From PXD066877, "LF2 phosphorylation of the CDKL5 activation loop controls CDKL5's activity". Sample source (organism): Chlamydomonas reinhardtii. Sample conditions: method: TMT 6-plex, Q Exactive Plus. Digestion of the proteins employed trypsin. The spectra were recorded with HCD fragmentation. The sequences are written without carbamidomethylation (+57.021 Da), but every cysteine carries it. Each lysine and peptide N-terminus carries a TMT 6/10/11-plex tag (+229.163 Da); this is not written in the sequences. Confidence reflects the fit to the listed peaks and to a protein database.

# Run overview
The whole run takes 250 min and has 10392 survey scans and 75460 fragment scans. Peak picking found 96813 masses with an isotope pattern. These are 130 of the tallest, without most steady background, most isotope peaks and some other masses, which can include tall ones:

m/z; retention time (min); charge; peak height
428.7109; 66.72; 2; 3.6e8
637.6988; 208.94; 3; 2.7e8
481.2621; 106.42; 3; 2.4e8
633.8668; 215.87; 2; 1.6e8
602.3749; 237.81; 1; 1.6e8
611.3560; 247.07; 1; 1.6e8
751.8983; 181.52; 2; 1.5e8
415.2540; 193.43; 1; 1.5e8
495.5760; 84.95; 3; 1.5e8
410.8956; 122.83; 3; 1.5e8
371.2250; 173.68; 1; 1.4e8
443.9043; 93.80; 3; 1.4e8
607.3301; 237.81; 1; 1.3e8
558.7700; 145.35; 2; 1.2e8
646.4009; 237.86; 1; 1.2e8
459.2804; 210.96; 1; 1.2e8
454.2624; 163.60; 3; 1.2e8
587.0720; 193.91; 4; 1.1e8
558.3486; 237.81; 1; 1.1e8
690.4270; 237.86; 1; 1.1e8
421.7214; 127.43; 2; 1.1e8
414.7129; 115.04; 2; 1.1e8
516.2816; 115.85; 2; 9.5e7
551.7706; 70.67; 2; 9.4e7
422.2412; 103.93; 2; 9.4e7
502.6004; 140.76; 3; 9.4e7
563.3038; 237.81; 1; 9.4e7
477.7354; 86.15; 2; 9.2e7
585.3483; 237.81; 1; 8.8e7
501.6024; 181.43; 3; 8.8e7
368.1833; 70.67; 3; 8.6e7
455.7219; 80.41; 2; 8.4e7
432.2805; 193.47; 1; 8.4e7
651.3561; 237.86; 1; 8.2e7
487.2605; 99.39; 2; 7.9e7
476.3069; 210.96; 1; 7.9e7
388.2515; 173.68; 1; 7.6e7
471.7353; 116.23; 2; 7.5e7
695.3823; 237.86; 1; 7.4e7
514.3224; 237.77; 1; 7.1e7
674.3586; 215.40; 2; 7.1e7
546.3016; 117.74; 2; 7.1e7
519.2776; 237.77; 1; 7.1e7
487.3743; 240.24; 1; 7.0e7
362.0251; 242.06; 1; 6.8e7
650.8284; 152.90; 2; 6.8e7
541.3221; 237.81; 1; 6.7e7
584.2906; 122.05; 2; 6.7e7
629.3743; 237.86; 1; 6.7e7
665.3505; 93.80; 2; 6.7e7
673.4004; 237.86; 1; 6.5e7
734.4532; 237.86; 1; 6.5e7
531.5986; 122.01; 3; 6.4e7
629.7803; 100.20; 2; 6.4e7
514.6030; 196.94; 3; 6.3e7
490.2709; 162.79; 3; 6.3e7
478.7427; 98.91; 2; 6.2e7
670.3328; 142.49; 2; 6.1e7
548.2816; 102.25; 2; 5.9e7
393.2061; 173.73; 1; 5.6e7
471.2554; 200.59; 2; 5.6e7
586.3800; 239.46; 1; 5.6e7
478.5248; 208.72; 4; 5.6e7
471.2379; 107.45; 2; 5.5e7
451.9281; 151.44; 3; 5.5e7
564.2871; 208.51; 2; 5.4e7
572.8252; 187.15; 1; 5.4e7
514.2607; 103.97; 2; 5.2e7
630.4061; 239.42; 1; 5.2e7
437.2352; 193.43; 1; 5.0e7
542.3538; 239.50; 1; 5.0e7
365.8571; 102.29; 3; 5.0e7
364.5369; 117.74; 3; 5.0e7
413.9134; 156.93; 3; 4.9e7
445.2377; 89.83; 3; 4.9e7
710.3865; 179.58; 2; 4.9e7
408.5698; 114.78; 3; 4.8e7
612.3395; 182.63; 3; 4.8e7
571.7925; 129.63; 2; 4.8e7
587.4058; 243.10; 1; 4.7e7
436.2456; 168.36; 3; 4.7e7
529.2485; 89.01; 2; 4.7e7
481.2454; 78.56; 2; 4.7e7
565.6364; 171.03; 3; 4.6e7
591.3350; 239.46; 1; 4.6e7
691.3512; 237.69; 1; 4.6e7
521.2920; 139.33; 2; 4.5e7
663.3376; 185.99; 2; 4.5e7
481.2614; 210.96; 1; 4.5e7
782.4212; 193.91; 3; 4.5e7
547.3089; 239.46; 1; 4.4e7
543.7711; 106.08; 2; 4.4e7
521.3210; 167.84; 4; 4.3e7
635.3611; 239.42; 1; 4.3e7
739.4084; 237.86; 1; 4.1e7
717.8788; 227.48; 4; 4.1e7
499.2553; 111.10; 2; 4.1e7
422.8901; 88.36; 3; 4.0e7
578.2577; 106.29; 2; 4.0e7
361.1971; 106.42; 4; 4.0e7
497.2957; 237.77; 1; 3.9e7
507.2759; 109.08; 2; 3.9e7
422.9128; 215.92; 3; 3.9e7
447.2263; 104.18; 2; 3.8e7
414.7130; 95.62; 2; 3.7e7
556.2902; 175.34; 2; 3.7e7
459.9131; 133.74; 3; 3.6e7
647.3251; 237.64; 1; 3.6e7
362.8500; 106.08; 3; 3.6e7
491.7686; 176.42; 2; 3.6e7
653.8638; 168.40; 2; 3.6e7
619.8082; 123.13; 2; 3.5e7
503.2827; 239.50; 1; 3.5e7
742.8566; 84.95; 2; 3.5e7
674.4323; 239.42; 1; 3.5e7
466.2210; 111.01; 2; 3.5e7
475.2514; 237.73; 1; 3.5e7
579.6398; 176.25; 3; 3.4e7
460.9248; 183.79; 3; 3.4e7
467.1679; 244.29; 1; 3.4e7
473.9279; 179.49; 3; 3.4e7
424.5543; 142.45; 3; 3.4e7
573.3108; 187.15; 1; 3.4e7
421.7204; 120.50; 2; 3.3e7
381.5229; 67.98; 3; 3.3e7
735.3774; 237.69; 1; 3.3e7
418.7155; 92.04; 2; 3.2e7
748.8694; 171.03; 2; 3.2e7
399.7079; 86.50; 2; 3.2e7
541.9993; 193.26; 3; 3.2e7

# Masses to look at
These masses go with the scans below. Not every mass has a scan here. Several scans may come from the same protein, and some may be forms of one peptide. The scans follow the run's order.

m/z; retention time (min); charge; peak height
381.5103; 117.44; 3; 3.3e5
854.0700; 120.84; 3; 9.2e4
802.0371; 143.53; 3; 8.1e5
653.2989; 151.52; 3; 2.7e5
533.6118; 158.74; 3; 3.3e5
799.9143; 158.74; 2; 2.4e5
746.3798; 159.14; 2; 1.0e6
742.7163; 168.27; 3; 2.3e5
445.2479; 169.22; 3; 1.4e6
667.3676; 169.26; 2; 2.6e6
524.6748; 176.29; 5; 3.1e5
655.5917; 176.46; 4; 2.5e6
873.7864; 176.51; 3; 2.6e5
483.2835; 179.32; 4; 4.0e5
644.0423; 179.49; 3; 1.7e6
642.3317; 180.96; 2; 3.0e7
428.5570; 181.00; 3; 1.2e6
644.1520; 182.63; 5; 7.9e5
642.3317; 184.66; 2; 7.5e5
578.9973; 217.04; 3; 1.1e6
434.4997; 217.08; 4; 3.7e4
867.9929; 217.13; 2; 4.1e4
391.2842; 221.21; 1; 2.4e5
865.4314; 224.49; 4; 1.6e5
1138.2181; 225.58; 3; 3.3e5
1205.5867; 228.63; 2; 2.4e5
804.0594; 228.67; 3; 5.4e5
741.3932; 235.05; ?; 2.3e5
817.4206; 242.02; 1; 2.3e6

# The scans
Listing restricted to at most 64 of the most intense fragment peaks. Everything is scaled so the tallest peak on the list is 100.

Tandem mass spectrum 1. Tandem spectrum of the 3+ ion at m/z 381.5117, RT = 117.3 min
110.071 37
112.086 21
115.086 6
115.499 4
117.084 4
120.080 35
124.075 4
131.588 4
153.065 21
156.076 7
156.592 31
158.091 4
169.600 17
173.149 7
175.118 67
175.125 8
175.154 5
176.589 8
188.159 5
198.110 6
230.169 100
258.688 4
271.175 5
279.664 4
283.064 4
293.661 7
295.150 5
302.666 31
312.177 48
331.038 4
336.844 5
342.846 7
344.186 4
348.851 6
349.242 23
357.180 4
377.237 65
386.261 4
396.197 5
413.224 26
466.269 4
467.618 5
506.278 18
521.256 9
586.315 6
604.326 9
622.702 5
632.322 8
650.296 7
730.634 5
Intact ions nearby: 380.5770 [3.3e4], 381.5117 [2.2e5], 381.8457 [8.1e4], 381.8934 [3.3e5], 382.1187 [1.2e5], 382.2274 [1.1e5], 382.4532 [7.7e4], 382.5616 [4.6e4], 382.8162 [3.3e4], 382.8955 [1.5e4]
Proposed sequence: FES[Phospho]GTHR (moderate, 65%)
Source protein: Central pair complex 1 (CPC1, Q6J4H1), if the peptide is right
Ions assigned:
y1+ +R	175.12
y2+ +H	312.18
y2++	156.59
y3+ +T	413.22
b1+ +F	377.24
b2+ +E	506.28
y1-NH3+	158.09
y2-NH3+	295.15
y3-NH3+	396.20
y3-H2O++	198.11
b4-H3PO4+	632.32
a1+	349.24
prec-H3PO4+++	348.85
Imm-H	110.07
Imm-R-NH3	112.09
Imm-F	120.08
whole tag	230.17

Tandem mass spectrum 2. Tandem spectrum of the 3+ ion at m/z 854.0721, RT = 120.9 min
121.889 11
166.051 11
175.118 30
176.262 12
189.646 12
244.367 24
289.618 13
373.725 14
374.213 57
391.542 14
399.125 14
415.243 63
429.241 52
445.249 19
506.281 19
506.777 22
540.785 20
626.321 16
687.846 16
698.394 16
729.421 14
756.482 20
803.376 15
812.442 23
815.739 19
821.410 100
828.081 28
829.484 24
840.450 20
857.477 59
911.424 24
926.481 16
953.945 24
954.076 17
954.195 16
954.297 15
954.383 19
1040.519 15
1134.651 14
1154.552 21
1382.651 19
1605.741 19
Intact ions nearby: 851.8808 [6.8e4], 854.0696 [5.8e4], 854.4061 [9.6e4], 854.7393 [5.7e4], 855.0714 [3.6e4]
Proposed sequence: RSQQQPGS[Phospho]GGGGGGGGGGGGGPVAGAAR (very strong, 99%)
Source protein: Ion transport domain-containing protein (CHLRE_10g420500v5, A0A2K3D953)
Ions assigned:
y1+ +R	175.12
y4+ +GAA	374.21
y5+ +A	445.25
y8+ +GPV	698.39
y10+ +GG	812.44
y12+ +GG	926.48
y14+ +GG	1040.52
y16+ +GG	1154.55
y20+	1382.65
b4+	729.42
b5+ +Q	857.48
b5++	429.24
b7++ +PG	506.28
y23-H3PO4+	1605.74
y23-H3PO4++	803.38
b5-NH3+	840.45
b8-H3PO4++	540.79
b11-H3PO4++	626.32
b21-H3PO4++	911.42
a5+	829.48
prec-H3PO4+++	821.41

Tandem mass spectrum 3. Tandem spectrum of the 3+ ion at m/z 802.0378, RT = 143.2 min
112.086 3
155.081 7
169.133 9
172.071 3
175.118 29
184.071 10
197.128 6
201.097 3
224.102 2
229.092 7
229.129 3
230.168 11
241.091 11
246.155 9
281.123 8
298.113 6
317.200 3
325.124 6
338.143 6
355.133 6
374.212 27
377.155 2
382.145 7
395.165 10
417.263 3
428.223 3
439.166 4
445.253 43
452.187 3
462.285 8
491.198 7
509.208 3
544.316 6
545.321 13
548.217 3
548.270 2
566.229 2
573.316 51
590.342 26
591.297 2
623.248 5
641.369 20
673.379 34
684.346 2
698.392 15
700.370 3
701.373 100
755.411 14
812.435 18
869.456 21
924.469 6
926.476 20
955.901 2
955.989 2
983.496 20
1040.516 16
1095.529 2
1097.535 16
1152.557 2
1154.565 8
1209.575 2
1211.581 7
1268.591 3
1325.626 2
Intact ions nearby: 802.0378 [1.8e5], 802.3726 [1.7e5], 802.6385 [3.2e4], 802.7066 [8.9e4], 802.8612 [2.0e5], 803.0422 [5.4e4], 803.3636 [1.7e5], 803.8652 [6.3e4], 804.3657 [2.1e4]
Relative to scan 2, the neutral mass is about 156.10 Da lighter. Recurring here: that scan's y1+, y4+, y8+, y10+, y12+, y14+ and y16+. Shifted by that mass: that scan's b4+ to 573.32 (b3+ here), b5+ to 701.37 (b4+ here).
Proposed sequence: SQQQPGS[Phospho]GGGGGGGGGGGGGPVAGAAR (very strong, 99%)
Source protein: Ion transport domain-containing protein (CHLRE_10g420500v5, A0A2K3D953)
Ions assigned:
y1+ +R	175.12
y2+ +A	246.16
y4+ +GA	374.21
y6+ +VA	544.32
y7+ +P	641.37
y8+ +G	698.39
y9+ +G	755.41
y10+ +G	812.44
y11+ +G	869.46
y12+ +G	926.48
y13+ +G	983.50
y14+ +G	1040.52
y15+ +G	1097.54
y16+ +G	1154.57
y17+ +G	1211.58
y18+ +G	1268.59
y19+ +G	1325.63
b1+ +S	317.20
b3+ +QQ	573.32
b4+ +Q	701.37
y2-NH3+	229.13
y5-NH3+	428.22
b4-NH3+	684.35
b7-H3PO4+	924.47
b10-H3PO4+	1095.53
b11-H3PO4+	1152.56
b12-H3PO4+	1209.58
a2+	417.26
a3+	545.32
a4+	673.38
int PG	155.08
int PV-CO	169.13
int GGG	172.07
int PV	197.13
int GGGG	229.09
Imm-R-NH3	112.09
whole tag	230.17

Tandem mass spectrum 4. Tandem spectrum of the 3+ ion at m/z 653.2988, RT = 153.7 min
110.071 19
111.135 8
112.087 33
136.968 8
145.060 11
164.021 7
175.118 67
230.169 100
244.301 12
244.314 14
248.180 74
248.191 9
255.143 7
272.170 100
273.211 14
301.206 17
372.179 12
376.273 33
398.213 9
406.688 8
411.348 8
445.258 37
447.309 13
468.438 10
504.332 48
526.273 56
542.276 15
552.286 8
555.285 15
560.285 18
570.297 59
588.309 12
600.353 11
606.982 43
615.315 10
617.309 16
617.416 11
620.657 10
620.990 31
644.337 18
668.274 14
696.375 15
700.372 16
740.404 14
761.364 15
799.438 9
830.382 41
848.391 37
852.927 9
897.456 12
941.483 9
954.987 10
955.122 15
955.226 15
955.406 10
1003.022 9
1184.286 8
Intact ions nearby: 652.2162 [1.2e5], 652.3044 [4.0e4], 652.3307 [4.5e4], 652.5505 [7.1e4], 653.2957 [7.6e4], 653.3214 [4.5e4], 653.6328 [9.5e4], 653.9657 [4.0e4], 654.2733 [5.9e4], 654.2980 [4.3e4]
Proposed sequence: not identified

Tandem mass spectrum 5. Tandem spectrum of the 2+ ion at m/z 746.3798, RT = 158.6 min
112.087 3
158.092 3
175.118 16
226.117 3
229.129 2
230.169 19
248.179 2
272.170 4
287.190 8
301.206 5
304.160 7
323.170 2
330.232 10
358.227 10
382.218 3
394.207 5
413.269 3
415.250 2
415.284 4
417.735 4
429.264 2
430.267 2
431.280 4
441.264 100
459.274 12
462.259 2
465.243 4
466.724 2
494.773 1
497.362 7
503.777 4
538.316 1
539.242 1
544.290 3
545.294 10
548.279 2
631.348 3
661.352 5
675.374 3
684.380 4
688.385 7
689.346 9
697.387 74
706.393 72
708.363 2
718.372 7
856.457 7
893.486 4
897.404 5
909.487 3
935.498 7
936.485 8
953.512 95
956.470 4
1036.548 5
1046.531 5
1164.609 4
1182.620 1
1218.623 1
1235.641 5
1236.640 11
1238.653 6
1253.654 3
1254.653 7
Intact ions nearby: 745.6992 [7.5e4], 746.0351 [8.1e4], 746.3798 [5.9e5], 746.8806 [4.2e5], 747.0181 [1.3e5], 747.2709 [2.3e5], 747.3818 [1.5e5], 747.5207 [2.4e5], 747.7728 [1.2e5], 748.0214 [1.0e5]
Proposed sequence: GAT[Phospho]PPQAATAAAR (very strong, 99%)
Source protein: Central pair complex 1 (CPC1, Q6J4H1)
Ions assigned:
y1+ +R	175.12
y7+	631.35
y9+ +PQ	856.46
y10+ +P	953.51
b1+ +G	287.19
b2+ +A	358.23
b3+ +T[Phospho]	539.24
y1-NH3+	158.09
y2-NH3+	229.13
y10-H2O+	935.50
y10-NH3+	936.49
y11-H3PO4+	1036.55
b3-H3PO4+	441.26
b4-H3PO4+	538.32
a2+	330.23
prec-H3PO4++	697.39
int PQ	226.12
int PPQ	323.17
int PPQA	394.21
int PPQAA	465.24
Imm-R-NH3	112.09
whole tag	230.17

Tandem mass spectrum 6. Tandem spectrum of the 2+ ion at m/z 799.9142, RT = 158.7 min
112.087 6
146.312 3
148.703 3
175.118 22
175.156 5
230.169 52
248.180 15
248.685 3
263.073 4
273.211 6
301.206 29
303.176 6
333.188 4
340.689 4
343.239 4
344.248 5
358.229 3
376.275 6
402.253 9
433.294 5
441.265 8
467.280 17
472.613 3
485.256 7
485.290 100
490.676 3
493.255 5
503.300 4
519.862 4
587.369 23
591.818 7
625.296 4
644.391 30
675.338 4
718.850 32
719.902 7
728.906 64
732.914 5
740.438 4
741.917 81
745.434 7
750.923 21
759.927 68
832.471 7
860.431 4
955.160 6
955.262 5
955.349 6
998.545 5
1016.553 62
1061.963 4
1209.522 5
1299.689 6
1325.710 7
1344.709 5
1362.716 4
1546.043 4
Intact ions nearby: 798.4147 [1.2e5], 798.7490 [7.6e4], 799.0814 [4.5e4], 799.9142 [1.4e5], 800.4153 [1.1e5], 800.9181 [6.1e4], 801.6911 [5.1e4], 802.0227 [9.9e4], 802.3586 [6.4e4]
Proposed sequence: ATT[Phospho]PSSTGPGGK (strong, 90%) or ATTPS[Phospho]STGPGGK (very weak, 10%)
Source protein: Uncharacterized protein (CHLRE_16g683100v5, A0A2K3CUX6)
Ions assigned (first sequence):
y1+ +K	376.28
y2+ +G	433.29
y4+ +PG	587.37
y5+ +G	644.39
y6+ +T	745.43
y7+ +S	832.47
y9+ +PS	1016.55
b1+ +A	301.21
b2+ +T	402.25
y9-H2O+	998.55
b3-H3PO4+	485.29
a1+	273.21
prec-H3PO4++	750.92
whole tag	230.17

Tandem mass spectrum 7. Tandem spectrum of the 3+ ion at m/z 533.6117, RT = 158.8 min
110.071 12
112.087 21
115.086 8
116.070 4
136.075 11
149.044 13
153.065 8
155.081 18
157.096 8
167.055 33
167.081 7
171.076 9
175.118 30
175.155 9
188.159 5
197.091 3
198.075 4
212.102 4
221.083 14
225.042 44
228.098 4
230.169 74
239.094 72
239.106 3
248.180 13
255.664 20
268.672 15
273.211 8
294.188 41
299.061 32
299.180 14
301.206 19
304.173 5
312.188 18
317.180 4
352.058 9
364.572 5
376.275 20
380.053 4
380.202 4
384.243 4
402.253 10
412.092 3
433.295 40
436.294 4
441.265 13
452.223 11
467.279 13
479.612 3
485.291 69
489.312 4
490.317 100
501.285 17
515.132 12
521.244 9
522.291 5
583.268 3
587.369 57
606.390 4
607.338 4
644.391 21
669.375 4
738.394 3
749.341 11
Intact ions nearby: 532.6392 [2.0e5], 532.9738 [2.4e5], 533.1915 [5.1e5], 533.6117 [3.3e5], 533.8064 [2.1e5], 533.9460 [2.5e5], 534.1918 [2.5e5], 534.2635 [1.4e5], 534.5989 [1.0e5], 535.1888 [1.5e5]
The same neutral mass as scan 6, at another charge and at about the same time. The peaks in common include that scan's b1+, b2+, y1+, y2+, y4+ and y5+.
Proposed sequence: ATT[Phospho]PSSTGPGGK (very strong, 98%)
Source protein: Uncharacterized protein (CHLRE_16g683100v5, A0A2K3CUX6)
Ions assigned:
y1+ +K	376.28
y2+ +G	433.30
y3+ +G	490.32
y4+ +P	587.37
y4++	294.19
y5+ +G	644.39
b1+ +A	301.21
b2+ +T	402.25
b3+ +T[Phospho]	583.27
b2-H2O+	384.24
b3-H3PO4+	485.29
b5-H3PO4+	669.38
b5-H2O+	749.34
a1+	273.21
int GPG	212.10
whole tag	230.17

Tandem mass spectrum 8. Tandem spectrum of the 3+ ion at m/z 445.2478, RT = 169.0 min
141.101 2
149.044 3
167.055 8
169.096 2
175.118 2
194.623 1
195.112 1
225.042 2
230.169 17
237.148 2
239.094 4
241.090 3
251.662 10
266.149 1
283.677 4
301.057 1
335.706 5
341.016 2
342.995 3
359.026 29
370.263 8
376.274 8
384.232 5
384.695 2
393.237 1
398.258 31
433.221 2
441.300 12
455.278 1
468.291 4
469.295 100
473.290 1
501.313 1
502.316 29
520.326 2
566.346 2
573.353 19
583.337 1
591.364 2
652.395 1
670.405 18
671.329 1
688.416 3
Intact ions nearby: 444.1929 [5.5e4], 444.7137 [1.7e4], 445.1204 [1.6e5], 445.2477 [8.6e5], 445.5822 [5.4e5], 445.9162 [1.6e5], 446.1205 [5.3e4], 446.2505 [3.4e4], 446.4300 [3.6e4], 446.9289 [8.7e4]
Proposed sequence: PAAPPAGS[Phospho]K (very strong, 99%)
Source protein: Central pair complex 1 (CPC1, Q6J4H1)
Ions assigned:
y1+ +K	376.27
y4+ +AGS[Phospho]	671.33
y5++ +P	384.70
y6++ +P	433.22
b2+ +PA	398.26
b3+ +A	469.30
b4+ +P	566.35
y3-H3PO4+	502.32
y3-H3PO4++	251.66
y4-H3PO4+	573.35
y5-H3PO4+	670.41
y5-H3PO4++	335.71
y6-H3PO4++	384.23
a2+	370.26
a3+	441.30
int AP-CO	141.10
int AP	169.10
int PP	195.11
int APP	266.15
whole tag	230.17

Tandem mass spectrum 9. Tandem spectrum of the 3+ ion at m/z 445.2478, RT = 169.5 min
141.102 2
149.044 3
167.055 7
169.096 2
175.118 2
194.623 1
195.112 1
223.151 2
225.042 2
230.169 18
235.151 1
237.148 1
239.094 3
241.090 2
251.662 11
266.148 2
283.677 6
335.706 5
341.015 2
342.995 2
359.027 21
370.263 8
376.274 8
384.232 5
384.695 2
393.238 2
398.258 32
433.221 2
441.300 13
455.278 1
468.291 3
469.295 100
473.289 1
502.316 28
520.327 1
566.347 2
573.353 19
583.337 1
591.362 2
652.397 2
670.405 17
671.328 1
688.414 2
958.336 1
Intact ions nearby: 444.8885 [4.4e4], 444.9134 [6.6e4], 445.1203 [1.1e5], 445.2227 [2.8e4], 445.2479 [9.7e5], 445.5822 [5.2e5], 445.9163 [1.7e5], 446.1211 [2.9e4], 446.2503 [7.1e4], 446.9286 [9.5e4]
Same precursor as scan 8. Recurring here: that scan's b2+, b3+, b4+, y1+, y4+, y5++ and y6++.
Proposed sequence: PAAPPAGS[Phospho]K (very strong, 99%)
Source protein: Central pair complex 1 (CPC1, Q6J4H1)
Ions assigned:
y1+ +K	376.27
y4+ +AGS[Phospho]	671.33
y5++ +P	384.70
y6++ +P	433.22
b2+ +PA	398.26
b3+ +A	469.30
b4+ +P	566.35
y2-H3PO4++	223.15
y3-H3PO4+	502.32
y3-H3PO4++	251.66
y4-H3PO4+	573.35
y5-H3PO4+	670.41
y5-H3PO4++	335.71
y6-H3PO4++	384.23
a2+	370.26
a3+	441.30
int AP-CO	141.10
int AP	169.10
int PP	195.11
int APP	266.15
whole tag	230.17

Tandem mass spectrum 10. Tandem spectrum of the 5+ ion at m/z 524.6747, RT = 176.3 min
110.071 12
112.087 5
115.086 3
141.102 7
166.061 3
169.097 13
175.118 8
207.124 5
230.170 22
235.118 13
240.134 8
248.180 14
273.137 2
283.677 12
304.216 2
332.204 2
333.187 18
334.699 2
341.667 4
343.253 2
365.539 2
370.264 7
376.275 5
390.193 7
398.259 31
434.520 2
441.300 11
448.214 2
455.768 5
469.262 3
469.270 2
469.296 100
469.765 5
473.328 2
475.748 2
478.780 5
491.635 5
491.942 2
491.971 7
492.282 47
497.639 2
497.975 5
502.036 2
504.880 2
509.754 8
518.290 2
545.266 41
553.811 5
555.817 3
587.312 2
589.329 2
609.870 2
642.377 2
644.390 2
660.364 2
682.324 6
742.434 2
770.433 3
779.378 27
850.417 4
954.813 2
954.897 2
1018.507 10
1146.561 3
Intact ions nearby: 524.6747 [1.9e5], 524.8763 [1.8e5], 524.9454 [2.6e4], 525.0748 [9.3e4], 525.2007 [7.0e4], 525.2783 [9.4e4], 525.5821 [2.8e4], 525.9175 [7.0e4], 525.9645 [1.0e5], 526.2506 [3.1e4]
Proposed sequence: PAAPPAGSKS[Phospho]AGAPAAPHPDTGR (weak, 50%) or PAAPPAGS[Phospho]KSAGAPAAPHPDTGR (weak, 50%)
Source protein: Central pair complex 1 (CPC1, Q6J4H1)
Ions assigned (first sequence):
y1+ +R	175.12
y3+ +TG	333.19
y4+ +D	448.21
y5+ +P	545.27
y5++	273.14
y6+ +H	682.32
y6++	341.67
y7+ +P	779.38
y7++	390.19
y8+ +A	850.42
y10+ +PA	1018.51
y10++	509.75
y12+ +GA	1146.56
b2+ +PA	398.26
b3+ +A	469.30
b9-NH3++	609.87
a2+	370.26
a3+	441.30
int AP-CO	141.10
int AP	169.10
int PH-CO	207.12
int PH	235.12
int AAP	240.13
Imm-H	110.07
Imm-R-NH3	112.09
whole tag	230.17

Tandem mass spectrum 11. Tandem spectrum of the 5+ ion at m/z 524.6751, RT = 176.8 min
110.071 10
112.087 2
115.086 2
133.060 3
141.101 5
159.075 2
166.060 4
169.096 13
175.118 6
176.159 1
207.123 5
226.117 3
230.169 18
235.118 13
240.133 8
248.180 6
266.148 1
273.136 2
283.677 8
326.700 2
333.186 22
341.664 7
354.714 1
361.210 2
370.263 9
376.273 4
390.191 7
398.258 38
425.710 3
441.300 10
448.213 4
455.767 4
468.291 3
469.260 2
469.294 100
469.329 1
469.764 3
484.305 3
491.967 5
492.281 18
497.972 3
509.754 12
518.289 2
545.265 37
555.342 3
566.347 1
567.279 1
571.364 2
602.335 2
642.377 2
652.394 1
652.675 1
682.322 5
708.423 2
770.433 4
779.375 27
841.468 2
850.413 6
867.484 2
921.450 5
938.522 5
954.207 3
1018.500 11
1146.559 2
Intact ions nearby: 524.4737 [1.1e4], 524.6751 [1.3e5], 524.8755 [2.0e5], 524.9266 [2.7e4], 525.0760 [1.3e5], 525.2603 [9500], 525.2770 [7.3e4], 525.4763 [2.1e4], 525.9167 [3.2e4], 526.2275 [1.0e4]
Against scan 8, this peptide measures about 1285.62 Da heavier. The peaks in common include scan 8's b2+, b3+ and b4+.
Proposed sequence: PAAPPAGSKS[Phospho]AGAPAAPHPDTGR (weak, 50%) or PAAPPAGS[Phospho]KSAGAPAAPHPDTGR (weak, 45%)
Source protein: Central pair complex 1 (CPC1, Q6J4H1)
Ions assigned (first sequence):
y1+ +R	175.12
y3+ +TG	333.19
y4+ +D	448.21
y5+ +P	545.27
y5++	273.14
y6+ +H	682.32
y6++	341.66
y7+ +P	779.38
y7++	390.19
y8+ +A	850.41
y8++	425.71
y9+ +A	921.45
y10+ +P	1018.50
y10++	509.75
y12+ +GA	1146.56
b2+ +PA	398.26
b3+ +A	469.29
b4+ +P	566.35
a2+	370.26
a3+	441.30
int AP-CO	141.10
int TG	159.08
int AP	169.10
int PH-CO	207.12
int PAG	226.12
int PH	235.12
int AAP	240.13
int APP	266.15
Imm-H	110.07
Imm-R-NH3	112.09
whole tag	230.17

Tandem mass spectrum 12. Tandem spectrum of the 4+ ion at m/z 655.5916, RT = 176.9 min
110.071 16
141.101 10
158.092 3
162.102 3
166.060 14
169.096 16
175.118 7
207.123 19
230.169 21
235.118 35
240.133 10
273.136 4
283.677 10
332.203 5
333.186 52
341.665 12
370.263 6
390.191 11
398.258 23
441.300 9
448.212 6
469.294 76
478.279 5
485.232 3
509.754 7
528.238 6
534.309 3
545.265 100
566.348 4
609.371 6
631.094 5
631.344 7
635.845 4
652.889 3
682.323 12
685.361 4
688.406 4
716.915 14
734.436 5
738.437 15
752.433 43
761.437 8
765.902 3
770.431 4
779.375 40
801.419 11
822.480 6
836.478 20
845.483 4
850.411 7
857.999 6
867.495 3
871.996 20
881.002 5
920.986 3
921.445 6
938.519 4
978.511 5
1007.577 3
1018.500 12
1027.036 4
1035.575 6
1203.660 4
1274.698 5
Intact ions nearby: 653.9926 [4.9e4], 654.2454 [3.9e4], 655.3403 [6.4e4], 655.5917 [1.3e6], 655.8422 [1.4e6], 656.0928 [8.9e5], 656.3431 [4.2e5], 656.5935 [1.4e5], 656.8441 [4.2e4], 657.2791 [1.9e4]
Relative to scan 8, this peptide measures about 1285.62 Da heavier. The peaks in common include that scan's b2+, b3+ and b4+.
Proposed sequence: PAAPPAGS[Phospho]KSAGAPAAPHPDTGR (strong, 85%) or PAAPPAGSKS[Phospho]AGAPAAPHPDTGR (very weak, 10%)
Source protein: Central pair complex 1 (CPC1, Q6J4H1)
Ions assigned (first sequence):
y1+ +R	175.12
y3+ +TG	333.19
y4+ +D	448.21
y5+ +P	545.27
y5++	273.14
y6+ +H	682.32
y6++	341.67
y7+ +P	779.38
y7++	390.19
y8+ +A	850.41
y9+ +A	921.45
y10+ +P	1018.50
y10++	509.75
b2+ +PA	398.26
b3+ +A	469.29
b4+ +P	566.35
b6+ +PA	734.44
b12++	765.90
b13++ +A	801.42
b16++ +PAA	920.99
y1-NH3+	158.09
y5-NH3+	528.24
y19-H3PO4++	978.51
y20-H3PO4++	1027.04
b9-H3PO4++	609.37
b10-H3PO4++	652.89
b11-H3PO4++	688.41
b12-H3PO4++	716.92
b13-H3PO4++	752.43
b15-H3PO4++	836.48
b16-H3PO4++	872.00
a2+	370.26
a3+	441.30
prec-H3PO4++++	631.09
int AP-CO	141.10
int AP	169.10
int PH-CO	207.12
int PH	235.12
int AAP	240.13
Imm-H	110.07
whole tag	230.17
prec-H3PO4++++ 13C	631.34

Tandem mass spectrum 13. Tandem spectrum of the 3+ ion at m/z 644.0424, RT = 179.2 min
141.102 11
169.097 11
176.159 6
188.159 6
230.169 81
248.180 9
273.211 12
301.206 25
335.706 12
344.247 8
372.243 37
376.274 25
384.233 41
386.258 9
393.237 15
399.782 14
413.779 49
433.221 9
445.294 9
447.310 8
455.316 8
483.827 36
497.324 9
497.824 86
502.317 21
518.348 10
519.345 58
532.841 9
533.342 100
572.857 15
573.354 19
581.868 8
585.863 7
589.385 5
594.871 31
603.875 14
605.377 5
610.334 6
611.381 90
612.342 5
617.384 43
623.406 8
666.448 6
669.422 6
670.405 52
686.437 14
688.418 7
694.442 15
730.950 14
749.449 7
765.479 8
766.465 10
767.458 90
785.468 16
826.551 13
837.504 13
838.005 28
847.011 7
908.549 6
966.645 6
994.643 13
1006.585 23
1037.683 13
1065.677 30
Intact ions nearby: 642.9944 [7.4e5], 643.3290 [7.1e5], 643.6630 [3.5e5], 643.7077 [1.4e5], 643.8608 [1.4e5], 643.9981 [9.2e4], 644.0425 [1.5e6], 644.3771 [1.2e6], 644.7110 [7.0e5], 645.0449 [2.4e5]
Against scan 8, this peptide measures about 596.38 Da heavier. The peaks in common include that scan's y1+ and y6++. Shifted by that mass: scan 8's b2+ to 994.64 (b6+ here), b3+ to 1065.68 (b7+ here).
Proposed sequence: AAPKPAAPPAGS[Phospho]K (very strong, 99%)
Source protein: Central pair complex 1 (CPC1, Q6J4H1)
Ions assigned:
y1+ +K	376.27
y6++	433.22
b1+ +A	301.21
b2+ +A	372.24
b4+ +PK	826.55
b4++	413.78
b6+ +PA	994.64
b6++	497.82
b7+ +A	1065.68
b7++	533.34
b8++ +P	581.87
y2-H3PO4+	445.29
y3-H3PO4+	502.32
y4-H3PO4+	573.35
y5-H3PO4+	670.41
y5-H3PO4++	335.71
y6-H3PO4+	767.46
y6-H3PO4++	384.23
y9-H3PO4+	1006.59
y11-H3PO4++	730.95
y12-H3PO4++	766.47
a1+	273.21
a2+	344.25
a6+	966.65
a7+	1037.68
prec-H3PO4+++	611.38
int AP-CO	141.10
int AP	169.10
int PK	455.32
int APKP	623.41
int PKPAA	694.44
whole tag	230.17

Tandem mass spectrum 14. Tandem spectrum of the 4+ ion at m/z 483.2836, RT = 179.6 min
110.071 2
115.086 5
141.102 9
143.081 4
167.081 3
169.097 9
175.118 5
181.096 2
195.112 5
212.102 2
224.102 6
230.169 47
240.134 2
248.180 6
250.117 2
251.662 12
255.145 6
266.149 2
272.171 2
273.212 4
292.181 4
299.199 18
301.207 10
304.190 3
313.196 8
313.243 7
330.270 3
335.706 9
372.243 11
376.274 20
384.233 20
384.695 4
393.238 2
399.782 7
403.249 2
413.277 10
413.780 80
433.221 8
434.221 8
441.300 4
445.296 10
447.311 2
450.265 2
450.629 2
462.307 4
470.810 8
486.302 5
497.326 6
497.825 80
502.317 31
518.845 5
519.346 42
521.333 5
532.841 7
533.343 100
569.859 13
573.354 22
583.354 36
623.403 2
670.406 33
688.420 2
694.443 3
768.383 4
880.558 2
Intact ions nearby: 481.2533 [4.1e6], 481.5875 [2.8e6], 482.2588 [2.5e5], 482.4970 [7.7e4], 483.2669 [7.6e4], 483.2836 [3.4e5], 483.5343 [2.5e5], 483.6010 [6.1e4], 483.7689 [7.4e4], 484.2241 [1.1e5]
Same neutral mass as scan 13, at another charge and at about the same time. Recurring here: scan 13's b1+, b2+, b4++, b6++, b7++, y1+ and y6++.
Proposed sequence: AAPKPAAPPAGS[Phospho]K (very strong, 99%)
Source protein: Central pair complex 1 (CPC1, Q6J4H1)
Ions assigned:
y1+ +K	376.27
y5+	768.38
y5++	384.70
y6++ +P	433.22
b1+ +A	301.21
b2+ +A	372.24
b4++ +PK	413.78
b5++ +P	462.31
b6++ +A	497.83
b7++ +A	533.34
y2-H3PO4+	445.30
y3-H3PO4+	502.32
y3-H3PO4++	251.66
y4-H3PO4+	573.35
y5-H3PO4+	670.41
y5-H3PO4++	335.71
y6-H3PO4++	384.23
a1+	273.21
a3+	441.30
int AA-CO	115.09
int AP-CO	141.10
int AA	143.08
int AP	169.10
int PP	195.11
int PAA	240.13
int APP	266.15
int APKP	623.40
int PKPAA	694.44
whole tag	230.17

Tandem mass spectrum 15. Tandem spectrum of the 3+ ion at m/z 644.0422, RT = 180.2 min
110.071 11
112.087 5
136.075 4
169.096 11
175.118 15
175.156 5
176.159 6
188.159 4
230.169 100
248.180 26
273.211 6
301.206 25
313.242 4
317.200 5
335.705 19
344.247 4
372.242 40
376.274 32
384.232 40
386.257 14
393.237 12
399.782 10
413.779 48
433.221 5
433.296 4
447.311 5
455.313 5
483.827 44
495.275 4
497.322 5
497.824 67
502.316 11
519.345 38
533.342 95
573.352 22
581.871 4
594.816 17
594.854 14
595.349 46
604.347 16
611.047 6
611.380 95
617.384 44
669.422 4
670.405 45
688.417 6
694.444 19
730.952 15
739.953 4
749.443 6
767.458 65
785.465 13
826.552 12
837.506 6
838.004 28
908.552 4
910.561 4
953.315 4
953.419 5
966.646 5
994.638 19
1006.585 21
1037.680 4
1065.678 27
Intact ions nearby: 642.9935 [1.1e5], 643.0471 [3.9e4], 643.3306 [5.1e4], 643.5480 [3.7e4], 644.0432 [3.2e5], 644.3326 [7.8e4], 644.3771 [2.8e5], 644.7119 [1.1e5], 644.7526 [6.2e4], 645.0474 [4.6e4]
Same neutral mass as scan 14, at another charge. The peaks in common include that scan's b1+, b2+, b4++, b6++, b7++, y1+ and y6++.
Proposed sequence: AAPKPAAPPAGS[Phospho]K (very strong, 99%)
Source protein: Central pair complex 1 (CPC1, Q6J4H1)
Ions assigned:
y1+ +K	376.27
y6++	433.22
b1+ +A	301.21
b2+ +A	372.24
b4+ +PK	826.55
b4++	413.78
b6+ +PA	994.64
b6++	497.82
b7+ +A	1065.68
b7++	533.34
b8++ +P	581.87
y3-H3PO4+	502.32
y4-H3PO4+	573.35
y5-H3PO4+	670.41
y5-H3PO4++	335.71
y6-H3PO4+	767.46
y6-H3PO4++	384.23
y9-H3PO4+	1006.59
y11-H3PO4++	730.95
a1+	273.21
a2+	344.25
a6+	966.65
a7+	1037.68
prec-H3PO4+++	611.38
int AP	169.10
int PK	455.31
int PKPAA	694.44
whole tag	230.17

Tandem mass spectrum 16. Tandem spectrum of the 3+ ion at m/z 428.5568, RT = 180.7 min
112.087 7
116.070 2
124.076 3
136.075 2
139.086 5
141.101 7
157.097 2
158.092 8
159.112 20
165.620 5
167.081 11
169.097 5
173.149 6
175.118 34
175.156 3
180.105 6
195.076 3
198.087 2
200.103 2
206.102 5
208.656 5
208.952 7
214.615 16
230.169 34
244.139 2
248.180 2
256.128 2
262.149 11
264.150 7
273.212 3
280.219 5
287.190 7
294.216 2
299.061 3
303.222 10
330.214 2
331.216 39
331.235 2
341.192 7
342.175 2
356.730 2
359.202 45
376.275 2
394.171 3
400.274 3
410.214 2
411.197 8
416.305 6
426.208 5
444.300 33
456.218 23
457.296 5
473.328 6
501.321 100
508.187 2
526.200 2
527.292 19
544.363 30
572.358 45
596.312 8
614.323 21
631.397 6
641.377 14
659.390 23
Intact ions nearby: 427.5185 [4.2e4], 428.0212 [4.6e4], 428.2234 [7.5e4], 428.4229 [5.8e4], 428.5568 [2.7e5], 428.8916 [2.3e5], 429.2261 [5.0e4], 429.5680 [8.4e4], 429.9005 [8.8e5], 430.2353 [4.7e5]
Proposed sequence: TLGASVS[Phospho]PSR (very strong, 99%)
Source protein: Central pair complex 1 (CPC1, Q6J4H1)
Ions assigned:
y1+ +R	175.12
y2+ +S	262.15
y3+ +P	359.20
y3++	180.11
y4+ +S[Phospho]	526.20
b1+ +T	331.22
b2+ +L	444.30
b3+ +G	501.32
b4+ +A	572.36
b5+ +S	659.39
y1-NH3+	158.09
y2-H2O+	244.14
y3-H2O+	341.19
y3-NH3+	342.18
y4-H2O+	508.19
y4-H3PO4++	214.62
y5-H3PO4+	527.29
y5-H3PO4++	264.15
y6-H3PO4+	614.32
b5-H2O+	641.38
a1+	303.22
a2+	416.31
a3+	473.33
a4+	544.36
a5+	631.40
Imm-R-NH3	112.09
whole tag	230.17

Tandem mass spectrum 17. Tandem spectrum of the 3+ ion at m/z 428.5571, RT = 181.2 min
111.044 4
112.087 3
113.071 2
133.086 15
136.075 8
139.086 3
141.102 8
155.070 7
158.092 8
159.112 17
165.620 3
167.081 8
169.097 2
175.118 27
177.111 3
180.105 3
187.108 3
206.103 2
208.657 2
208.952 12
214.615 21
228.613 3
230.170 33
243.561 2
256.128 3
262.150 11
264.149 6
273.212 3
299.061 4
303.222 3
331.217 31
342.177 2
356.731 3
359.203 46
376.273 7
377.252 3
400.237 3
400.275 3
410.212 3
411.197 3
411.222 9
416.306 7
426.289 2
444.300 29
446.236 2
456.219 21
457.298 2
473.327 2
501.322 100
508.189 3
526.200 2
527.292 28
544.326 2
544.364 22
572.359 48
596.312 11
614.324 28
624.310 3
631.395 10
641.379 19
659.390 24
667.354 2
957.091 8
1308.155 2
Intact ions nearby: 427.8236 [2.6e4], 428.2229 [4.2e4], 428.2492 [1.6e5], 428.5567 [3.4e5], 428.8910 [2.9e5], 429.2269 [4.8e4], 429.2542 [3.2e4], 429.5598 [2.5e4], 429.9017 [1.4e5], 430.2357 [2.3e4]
Same precursor as scan 16. Shared peaks include that scan's b3+, b4+, b5+, y1+, y2+, y3+, y3++ and y4+.
Proposed sequence: TLGASVS[Phospho]PSR (very strong, 99%)
Source protein: Central pair complex 1 (CPC1, Q6J4H1)
Ions assigned:
y1+ +R	175.12
y2+ +S	262.15
y3+ +P	359.20
y3++	180.11
y4+ +S[Phospho]	526.20
b1+ +T	331.22
b2+ +L	444.30
b3+ +G	501.32
b4+ +A	572.36
b5+ +S	659.39
y1-NH3+	158.09
y3-NH3+	342.18
y4-H2O+	508.19
y4-H3PO4++	214.62
y5-H3PO4+	527.29
y5-H3PO4++	264.15
y6-H3PO4+	614.32
b2-H2O+	426.29
b5-H2O+	641.38
a1+	303.22
a2+	416.31
a3+	473.33
a4+	544.36
a5+	631.40
int SV-CO	159.11
int SV-H2O	169.10
int SV	187.11
Imm-R-NH3	112.09
whole tag	230.17

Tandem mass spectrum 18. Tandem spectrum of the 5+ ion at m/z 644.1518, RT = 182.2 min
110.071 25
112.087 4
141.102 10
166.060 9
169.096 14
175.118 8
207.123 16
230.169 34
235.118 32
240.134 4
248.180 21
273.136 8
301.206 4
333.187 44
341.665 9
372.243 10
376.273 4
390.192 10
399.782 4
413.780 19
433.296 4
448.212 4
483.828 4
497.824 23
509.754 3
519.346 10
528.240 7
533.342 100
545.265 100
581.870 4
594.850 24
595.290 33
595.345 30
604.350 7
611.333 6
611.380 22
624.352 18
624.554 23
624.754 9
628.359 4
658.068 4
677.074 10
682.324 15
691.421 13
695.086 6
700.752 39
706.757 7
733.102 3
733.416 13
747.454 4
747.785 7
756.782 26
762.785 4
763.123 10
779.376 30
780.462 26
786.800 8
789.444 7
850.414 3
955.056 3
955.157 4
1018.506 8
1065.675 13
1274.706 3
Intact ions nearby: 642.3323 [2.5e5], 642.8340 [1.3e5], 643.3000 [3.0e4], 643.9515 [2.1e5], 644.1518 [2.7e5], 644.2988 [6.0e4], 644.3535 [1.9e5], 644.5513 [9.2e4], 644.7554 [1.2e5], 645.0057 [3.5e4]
Proposed sequence: AAPKPAAPPAGSKS[Phospho]AGAPAAPHPDTGR with an M+1 precursor (weak, 50%) or AAPKPAAPPAGS[Phospho]KSAGAPAAPHPDTGR with an M+1 precursor (weak, 45%)
Source protein: Central pair complex 1 (CPC1, Q6J4H1)
Ions assigned (first sequence):
y1+ +R	175.12
y3+ +TG	333.19
y4+ +D	448.21
y5+ +P	545.27
y5++	273.14
y6+ +H	682.32
y6++	341.67
y7+ +P	779.38
y7++	390.19
y8+ +A	850.41
y10+ +PA	1018.51
y10++	509.75
b1+ +A	301.21
b2+ +A	372.24
b4++ +PK	413.78
b6++ +PA	497.82
b7+ +A	1065.68
b7++	533.34
b8++ +P	581.87
b13+++	611.38
b17+++	733.42
b19+++ +PA	789.44
y5-NH3+	528.24
prec-H3PO4^5	624.35
int AP-CO	141.10
int AP	169.10
int PH-CO	207.12
int PH	235.12
int PAA	240.13
Imm-H	110.07
Imm-R-NH3	112.09
whole tag	230.17
prec-H3PO4^5 13C	624.55
prec-H3PO4^5 13C2	624.75

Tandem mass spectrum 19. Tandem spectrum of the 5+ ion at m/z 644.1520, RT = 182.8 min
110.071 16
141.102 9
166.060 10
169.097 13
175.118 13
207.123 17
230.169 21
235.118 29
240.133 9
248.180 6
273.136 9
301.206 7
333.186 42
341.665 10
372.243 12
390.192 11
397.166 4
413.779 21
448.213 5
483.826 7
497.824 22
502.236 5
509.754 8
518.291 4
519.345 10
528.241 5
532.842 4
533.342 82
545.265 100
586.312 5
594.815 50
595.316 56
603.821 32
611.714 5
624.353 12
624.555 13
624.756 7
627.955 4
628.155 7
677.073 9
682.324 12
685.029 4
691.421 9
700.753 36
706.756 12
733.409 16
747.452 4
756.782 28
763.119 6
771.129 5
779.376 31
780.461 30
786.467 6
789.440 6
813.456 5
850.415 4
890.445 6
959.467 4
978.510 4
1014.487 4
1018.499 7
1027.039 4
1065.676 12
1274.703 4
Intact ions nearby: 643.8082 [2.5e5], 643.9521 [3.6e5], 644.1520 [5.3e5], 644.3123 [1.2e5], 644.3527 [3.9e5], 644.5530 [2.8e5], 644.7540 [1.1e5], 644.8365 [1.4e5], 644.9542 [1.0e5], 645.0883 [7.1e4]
Proposed sequence: AAPKPAAPPAGS[Phospho]KSAGAPAAPHPDTGR with an M+1 precursor (weak, 50%) or AAPKPAAPPAGSKS[Phospho]AGAPAAPHPDTGR with an M+1 precursor (weak, 45%)
Source protein: Central pair complex 1 (CPC1, Q6J4H1)
Ions assigned (first sequence):
y1+ +R	175.12
y3+ +TG	333.19
y4+ +D	448.21
y5+ +P	545.27
y5++	273.14
y6+ +H	682.32
y6++	341.67
y7+ +P	779.38
y7++	390.19
y8+ +A	850.42
y10+ +PA	1018.50
y10++	509.75
b1+ +A	301.21
b2+ +A	372.24
b4++ +PK	413.78
b6++ +PA	497.82
b7+ +A	1065.68
b7++	533.34
b17+++	733.41
b19+++ +PA	789.44
y5-NH3+	528.24
y19-H3PO4++	978.51
y20-H3PO4++	1027.04
prec-H3PO4^5	624.35
int AP-CO	141.10
int AP	169.10
int PH-CO	207.12
int PH	235.12
int PAA	240.13
Imm-H	110.07
whole tag	230.17
prec-H3PO4^5 13C	624.56
prec-H3PO4^5 13C2	624.76

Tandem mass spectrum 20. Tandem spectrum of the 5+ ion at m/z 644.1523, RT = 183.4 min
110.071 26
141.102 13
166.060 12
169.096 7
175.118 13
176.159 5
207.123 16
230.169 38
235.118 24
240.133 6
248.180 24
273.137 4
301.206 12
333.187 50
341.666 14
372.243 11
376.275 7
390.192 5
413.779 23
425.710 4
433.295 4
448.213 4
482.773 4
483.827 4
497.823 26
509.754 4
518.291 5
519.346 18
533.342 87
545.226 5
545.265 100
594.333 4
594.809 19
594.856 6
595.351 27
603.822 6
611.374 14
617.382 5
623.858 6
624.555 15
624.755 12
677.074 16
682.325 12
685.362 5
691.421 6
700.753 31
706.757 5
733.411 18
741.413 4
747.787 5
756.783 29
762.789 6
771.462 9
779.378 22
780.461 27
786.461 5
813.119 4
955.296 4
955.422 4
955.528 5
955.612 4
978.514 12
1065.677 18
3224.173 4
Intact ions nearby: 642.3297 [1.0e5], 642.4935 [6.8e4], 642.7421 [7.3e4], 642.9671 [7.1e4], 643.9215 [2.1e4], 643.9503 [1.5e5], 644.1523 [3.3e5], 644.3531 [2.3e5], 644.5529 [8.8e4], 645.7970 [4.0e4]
Proposed sequence: AAPKPAAPPAGSKS[Phospho]AGAPAAPHPDTGR with an M+1 precursor (weak, 50%) or AAPKPAAPPAGS[Phospho]KSAGAPAAPHPDTGR with an M+1 precursor (weak, 45%)
Source protein: Central pair complex 1 (CPC1, Q6J4H1)
Ions assigned (first sequence):
y1+ +R	175.12
y3+ +TG	333.19
y4+ +D	448.21
y5+ +P	545.27
y5++	273.14
y6+ +H	682.33
y6++	341.67
y7+ +P	779.38
y7++	390.19
y8++ +A	425.71
y10++ +PA	509.75
b1+ +A	301.21
b2+ +A	372.24
b4++ +PK	413.78
b6++ +PA	497.82
b7+ +A	1065.68
b7++	533.34
b17+++	733.41
b20+++ +PAA	813.12
y19-H3PO4++	978.51
int AP-CO	141.10
int AP	169.10
int PH-CO	207.12
int PH	235.12
int PAA	240.13
Imm-H	110.07
whole tag	230.17

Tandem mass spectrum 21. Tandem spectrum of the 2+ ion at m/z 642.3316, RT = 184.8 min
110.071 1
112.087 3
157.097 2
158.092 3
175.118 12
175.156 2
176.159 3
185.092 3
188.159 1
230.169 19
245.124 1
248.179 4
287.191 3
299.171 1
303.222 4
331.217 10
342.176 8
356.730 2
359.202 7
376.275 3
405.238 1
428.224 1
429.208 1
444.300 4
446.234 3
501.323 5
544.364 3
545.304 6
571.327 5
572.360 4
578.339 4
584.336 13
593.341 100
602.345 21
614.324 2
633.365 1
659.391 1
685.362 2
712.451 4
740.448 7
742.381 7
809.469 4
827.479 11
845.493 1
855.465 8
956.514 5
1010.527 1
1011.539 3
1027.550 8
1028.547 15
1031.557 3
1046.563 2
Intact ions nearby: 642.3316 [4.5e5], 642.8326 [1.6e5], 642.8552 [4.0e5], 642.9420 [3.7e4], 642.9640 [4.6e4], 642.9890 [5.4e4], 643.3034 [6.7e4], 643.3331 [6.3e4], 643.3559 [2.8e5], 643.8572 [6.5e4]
The same neutral mass as scan 16, at another charge, but 4 min later. A modification may sit on another residue here, which would move the fragments between the two sites. Shared peaks include scan 16's b1+, b2+, b3+, b4+, y1+ and y3+.
Proposed sequence: TLGAS[Phospho]VSPSR (strong, 95%) or TLGASVS[Phospho]PSR (very weak, 5%)
Source protein: Central pair complex 1 (CPC1, Q6J4H1)
Ions assigned (first sequence):
y1+ +R	175.12
y3+ +PS	359.20
y4+ +S	446.23
y5+ +V	545.30
b1+ +T	331.22
b2+ +L	444.30
b3+ +G	501.32
b4+ +A	572.36
y1-NH3+	158.09
y2-NH3+	245.12
y3-NH3+	342.18
y4-H2O+	428.22
y4-NH3+	429.21
y6-H3PO4+	614.32
y7-H3PO4+	685.36
y8-H3PO4+	742.38
y9-H3PO4+	855.47
b6-H3PO4+	740.45
b7-H3PO4+	827.48
a1+	303.22
a4+	544.36
prec-H3PO4++	593.34
int SP-CO	157.10
int SP	185.09
Imm-R-NH3	112.09
whole tag	230.17

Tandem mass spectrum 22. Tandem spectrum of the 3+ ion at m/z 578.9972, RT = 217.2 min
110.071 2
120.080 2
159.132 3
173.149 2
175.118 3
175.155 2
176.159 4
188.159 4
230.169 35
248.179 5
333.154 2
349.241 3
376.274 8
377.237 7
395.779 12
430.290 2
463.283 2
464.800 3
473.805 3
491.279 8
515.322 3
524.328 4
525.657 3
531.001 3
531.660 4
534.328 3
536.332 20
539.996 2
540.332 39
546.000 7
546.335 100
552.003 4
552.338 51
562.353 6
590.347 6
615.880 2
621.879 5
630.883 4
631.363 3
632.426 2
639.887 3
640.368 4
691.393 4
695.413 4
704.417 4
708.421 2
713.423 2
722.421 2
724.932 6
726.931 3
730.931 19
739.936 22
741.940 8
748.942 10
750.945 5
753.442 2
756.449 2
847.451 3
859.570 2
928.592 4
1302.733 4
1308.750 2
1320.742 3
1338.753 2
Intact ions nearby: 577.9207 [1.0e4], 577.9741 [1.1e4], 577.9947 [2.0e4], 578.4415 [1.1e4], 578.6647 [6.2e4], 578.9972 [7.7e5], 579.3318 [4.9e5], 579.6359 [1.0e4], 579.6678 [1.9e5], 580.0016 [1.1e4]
Proposed sequence: FNVTSS[Phospho]GKK (strong, 90%) or FNVTS[Phospho]SGKK (very weak, 5%)
Source protein: Obg-like ATPase 1 (CHLRE_02g104900v5, A8I495)
Ions assigned (first sequence):
y1+ +K	376.27
y3++ +GK	395.78
b1+ +F	377.24
b2+ +N	491.28
b3+ +V	590.35
b4+ +T	691.39
y4-H3PO4+	859.57
y4-H3PO4++	430.29
y5-H3PO4++	473.81
y6-H3PO4++	524.33
y8-H3PO4++	630.88
b6-H3PO4+	847.45
b8-H3PO4++	631.36
a1+	349.24
a2+	463.28
a3+	562.35
prec-H3PO4+++	546.34
Imm-F	120.08
whole tag	230.17

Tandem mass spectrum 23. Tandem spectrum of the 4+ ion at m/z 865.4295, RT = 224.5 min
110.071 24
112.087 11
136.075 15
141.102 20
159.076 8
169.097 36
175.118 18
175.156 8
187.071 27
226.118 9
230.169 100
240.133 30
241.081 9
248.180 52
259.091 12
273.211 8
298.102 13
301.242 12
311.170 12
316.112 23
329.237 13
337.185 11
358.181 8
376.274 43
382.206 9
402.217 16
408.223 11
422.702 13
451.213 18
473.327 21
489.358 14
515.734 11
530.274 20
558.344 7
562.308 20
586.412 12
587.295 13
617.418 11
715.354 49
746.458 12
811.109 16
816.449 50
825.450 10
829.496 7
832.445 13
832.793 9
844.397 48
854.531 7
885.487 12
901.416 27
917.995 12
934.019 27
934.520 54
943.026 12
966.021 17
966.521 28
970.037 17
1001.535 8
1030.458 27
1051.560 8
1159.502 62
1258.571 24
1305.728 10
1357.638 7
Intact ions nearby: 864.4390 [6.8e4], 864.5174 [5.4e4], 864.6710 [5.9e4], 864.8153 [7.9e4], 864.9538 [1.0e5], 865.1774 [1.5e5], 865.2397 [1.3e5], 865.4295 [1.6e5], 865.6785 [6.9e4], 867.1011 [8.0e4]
Proposed sequence: GDQGQEGEEVVAPPAGRT[Phospho]PLEHM[Oxidation]EQLK with an M+2 precursor (very strong, 98%)
Source protein: Central pair complex 1 (CPC1, Q6J4H1)
Ions assigned:
y1+ +K	376.27
y2+ +L	489.36
y3+ +Q	617.42
y4+ +E	746.46
b2+ +GD	402.22
b3+ +Q	530.27
b4+ +G	587.30
b5+ +Q	715.35
b6+ +E	844.40
b7+ +G	901.42
b8+ +E	1030.46
b9+ +E	1159.50
b10+ +V	1258.57
b11+ +V	1357.64
y5-CH4SO+	829.50
y9-CH4SO+	1305.73
y15-H3PO4++	966.02
y16-H3PO4++	1001.54
int PAG	226.12
int EGE-H2O	298.10
int EGE	316.11
int APPA	337.19
Imm-H	110.07
Imm-R-NH3	112.09
whole tag	230.17
y15-H3PO4++ 13C	966.52

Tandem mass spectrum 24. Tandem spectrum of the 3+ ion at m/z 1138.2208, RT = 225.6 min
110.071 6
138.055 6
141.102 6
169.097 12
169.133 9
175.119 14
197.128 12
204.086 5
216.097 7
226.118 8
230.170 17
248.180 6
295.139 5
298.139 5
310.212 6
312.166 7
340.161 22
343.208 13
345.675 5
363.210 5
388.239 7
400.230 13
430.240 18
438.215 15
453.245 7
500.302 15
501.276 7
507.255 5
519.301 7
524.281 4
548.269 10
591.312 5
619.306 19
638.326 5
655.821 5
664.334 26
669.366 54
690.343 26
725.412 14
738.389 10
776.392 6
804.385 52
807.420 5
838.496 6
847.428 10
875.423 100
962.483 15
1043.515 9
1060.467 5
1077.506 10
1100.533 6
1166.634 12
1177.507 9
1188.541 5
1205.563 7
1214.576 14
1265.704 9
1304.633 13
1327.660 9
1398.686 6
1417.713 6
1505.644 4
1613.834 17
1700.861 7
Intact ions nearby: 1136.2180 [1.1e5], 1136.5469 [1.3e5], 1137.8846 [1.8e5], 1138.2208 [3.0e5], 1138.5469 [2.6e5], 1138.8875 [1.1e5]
Proposed sequence: AAQPGALQAEVPEASGEAGAEAGTGSGSESDAGPR with an M+1 precursor (strong, 90%)
Source protein: Central pair complex 1 (CPC1, Q6J4H1)
Ions assigned:
y1+ +R	175.12
y4+ +AGP	400.23
y13+	1177.51
y17+	1505.64
b3+ +AAQ	500.30
b6+ +PGA	725.41
b7+ +L	838.50
b10+ +QAE	1166.63
b11+ +V	1265.70
y3-NH3+	312.17
whole tag	230.17

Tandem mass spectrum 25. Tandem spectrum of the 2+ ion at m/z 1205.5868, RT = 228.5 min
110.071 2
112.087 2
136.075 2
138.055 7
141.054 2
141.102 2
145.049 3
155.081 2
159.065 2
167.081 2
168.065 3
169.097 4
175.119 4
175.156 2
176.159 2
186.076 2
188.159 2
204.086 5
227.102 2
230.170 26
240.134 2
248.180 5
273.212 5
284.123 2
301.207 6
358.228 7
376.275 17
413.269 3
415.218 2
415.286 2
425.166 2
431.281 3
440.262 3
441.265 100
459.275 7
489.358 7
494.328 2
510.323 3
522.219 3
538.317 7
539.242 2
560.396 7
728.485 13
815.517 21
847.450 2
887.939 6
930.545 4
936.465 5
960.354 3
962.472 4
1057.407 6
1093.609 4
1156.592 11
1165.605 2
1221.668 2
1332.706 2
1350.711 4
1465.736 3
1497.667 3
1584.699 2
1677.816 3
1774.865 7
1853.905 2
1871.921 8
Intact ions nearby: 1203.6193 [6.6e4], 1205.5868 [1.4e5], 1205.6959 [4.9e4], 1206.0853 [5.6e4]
Proposed sequence: AGT[Phospho]PPPDDEQYDSPAALK (very strong, 99%)
Source protein: Central pair complex 1 (CPC1, Q6J4H1)
Ions assigned:
y1+ +K	376.28
y2+ +L	489.36
y3+ +A	560.40
y5+ +PA	728.49
y6+ +S	815.52
y7+ +D	930.55
y8+ +Y	1093.61
y9+ +Q	1221.67
y10+ +E	1350.71
y11+ +D	1465.74
y13+ +PD	1677.82
y14+ +P	1774.87
y14++	887.94
y15+ +P	1871.92
y15++	936.47
b1+ +A	301.21
b2+ +G	358.23
b3+ +T[Phospho]	539.24
y10-H2O+	1332.71
y15-H2O+	1853.91
b3-H3PO4+	441.27
b4-H3PO4+	538.32
b7-H3PO4+	847.45
b8-H3PO4+	962.47
b12-H3PO4+	1497.67
b13-H3PO4+	1584.70
a1+	273.21
prec-H3PO4++	1156.59
int PA-CO	141.10
int PA	169.10
int PAA	240.13
int PPDD	425.17
int PPPDD	522.22
Imm-Y	136.08
whole tag	230.17

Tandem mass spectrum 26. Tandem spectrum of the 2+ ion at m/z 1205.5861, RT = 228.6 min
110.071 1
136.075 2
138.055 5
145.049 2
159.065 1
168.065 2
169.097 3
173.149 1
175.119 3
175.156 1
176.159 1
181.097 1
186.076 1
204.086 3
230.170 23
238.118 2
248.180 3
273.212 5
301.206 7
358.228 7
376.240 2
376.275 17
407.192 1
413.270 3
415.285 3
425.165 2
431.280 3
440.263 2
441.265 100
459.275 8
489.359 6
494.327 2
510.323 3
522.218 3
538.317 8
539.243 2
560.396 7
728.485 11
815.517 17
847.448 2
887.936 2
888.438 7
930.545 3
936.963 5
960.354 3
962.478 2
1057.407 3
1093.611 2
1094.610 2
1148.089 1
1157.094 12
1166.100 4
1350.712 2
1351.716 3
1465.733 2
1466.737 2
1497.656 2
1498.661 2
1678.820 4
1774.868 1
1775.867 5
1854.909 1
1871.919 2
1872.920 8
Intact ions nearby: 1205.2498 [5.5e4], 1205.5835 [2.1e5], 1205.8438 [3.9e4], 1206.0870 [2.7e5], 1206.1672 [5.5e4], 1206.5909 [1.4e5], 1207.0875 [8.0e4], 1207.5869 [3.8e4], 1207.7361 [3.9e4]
The same precursor as scan 25 and at about the same time. Recurring here: scan 25's y6+, y7+, y8+, y10+, y11+, y14+, y14++ and y15+.
Proposed sequence: AGT[Phospho]PPPDDEQYDSPAALK (very strong, 99%)
Source protein: Central pair complex 1 (CPC1, Q6J4H1)
Ions assigned:
y1+ +K	376.28
y2+ +L	489.36
y3+ +A	560.40
y5+ +PA	728.49
y6+ +S	815.52
y7+ +D	930.55
y8+ +Y	1093.61
y10+ +EQ	1350.71
y11+ +D	1465.73
y14+ +PPD	1774.87
y14++	887.94
y15+ +P	1871.92
b1+ +A	301.21
b2+ +G	358.23
b3+ +T[Phospho]	539.24
b3-H3PO4+	441.27
b4-H3PO4+	538.32
b7-H3PO4+	847.45
b8-H3PO4+	962.48
b12-H3PO4+	1497.66
a1+	273.21
int PA	169.10
int PPPD	407.19
int PPDD	425.17
int PPPDD	522.22
Imm-Y	136.08
whole tag	230.17
y8+ 13C	1094.61
y10+ 13C	1351.72
y11+ 13C	1466.74
b12-H3PO4+ 13C	1498.66

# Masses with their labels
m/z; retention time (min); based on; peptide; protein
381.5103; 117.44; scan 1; FES[Phospho]GTHR (uncertain); CPC1, if the peptide is right
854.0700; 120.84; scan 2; RSQQQPGS[Phospho]GGGGGGGGGGGGGPVAGAAR; Ion transport domain-containing protein (A0A2K3D953)
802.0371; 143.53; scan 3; SQQQPGS[Phospho]GGGGGGGGGGGGGPVAGAAR; Ion transport domain-containing protein (A0A2K3D953)
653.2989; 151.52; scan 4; unknown; -
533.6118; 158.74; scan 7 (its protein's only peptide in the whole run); ATT[Phospho]PSSTGPGGK; Uncharacterized protein (A0A2K3CUX6) (rests on one peptide)
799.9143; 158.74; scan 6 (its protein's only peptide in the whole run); ATT[Phospho]PSSTGPGGK (site uncertain); Uncharacterized protein (A0A2K3CUX6) (rests on one peptide)
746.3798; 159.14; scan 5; GAT[Phospho]PPQAATAAAR; CPC1
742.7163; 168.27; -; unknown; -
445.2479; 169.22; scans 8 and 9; PAAPPAGS[Phospho]K; CPC1
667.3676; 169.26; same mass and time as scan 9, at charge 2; PAAPPAGS[Phospho]K; CPC1
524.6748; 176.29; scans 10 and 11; PAAPPAGSKS[Phospho]AGAPAAPHPDTGR (site uncertain); CPC1
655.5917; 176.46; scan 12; PAAPPAGS[Phospho]KSAGAPAAPHPDTGR (site uncertain); CPC1
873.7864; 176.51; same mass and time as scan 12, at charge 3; PAAPPAGS[Phospho]KSAGAPAAPHPDTGR (site uncertain); CPC1
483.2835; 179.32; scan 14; AAPKPAAPPAGS[Phospho]K; CPC1
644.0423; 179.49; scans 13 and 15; AAPKPAAPPAGS[Phospho]K; CPC1
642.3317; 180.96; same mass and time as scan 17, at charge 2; TLGASVS[Phospho]PSR; CPC1
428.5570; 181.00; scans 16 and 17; TLGASVS[Phospho]PSR; CPC1
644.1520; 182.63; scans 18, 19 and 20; AAPKPAAPPAGSKS[Phospho]AGAPAAPHPDTGR with an M+1 precursor (site uncertain); CPC1
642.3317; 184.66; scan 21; TLGAS[Phospho]VSPSR (site uncertain); CPC1
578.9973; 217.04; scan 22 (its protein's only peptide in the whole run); FNVTSS[Phospho]GKK (site uncertain); Obg-like ATPase 1 (A8I495) (rests on one peptide)
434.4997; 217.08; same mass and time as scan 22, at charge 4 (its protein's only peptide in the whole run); FNVTSS[Phospho]GKK (site uncertain); Obg-like ATPase 1 (A8I495) (rests on one peptide)
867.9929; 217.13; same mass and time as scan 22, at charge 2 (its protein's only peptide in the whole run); FNVTSS[Phospho]GKK (site uncertain); Obg-like ATPase 1 (A8I495) (rests on one peptide)
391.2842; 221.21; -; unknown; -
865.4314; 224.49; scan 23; GDQGQEGEEVVAPPAGRT[Phospho]PLEHM[Oxidation]EQLK with an M+2 precursor; CPC1
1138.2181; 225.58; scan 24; AAQPGALQAEVPEASGEAGAEAGTGSGSESDAGPR with an M+1 precursor; CPC1
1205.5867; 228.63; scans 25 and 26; AGT[Phospho]PPPDDEQYDSPAALK; CPC1
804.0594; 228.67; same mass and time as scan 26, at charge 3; AGT[Phospho]PPPDDEQYDSPAALK; CPC1
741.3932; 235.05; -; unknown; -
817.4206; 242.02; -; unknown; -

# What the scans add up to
- Scans 2 and 3: 2 peptides of Ion transport domain-containing protein (CHLRE_10g420500v5, A0A2K3D953). These scans cover residues 1082-1109 of its 1343 residues.
- Scans 5, 8, 9, 10, 11, 12, 13, 14, 15, 16, 17, 18, 19, 20, 21, 23, 24, 25 and 26: 9 peptides of Central pair complex 1 (CPC1, Q6J4H1). These scans cover residues 120-129, 287-313, 737-763, 1678-1712, 1731-1748 and 1863-1875 of its 1929 residues. Scan 1 may belong here too.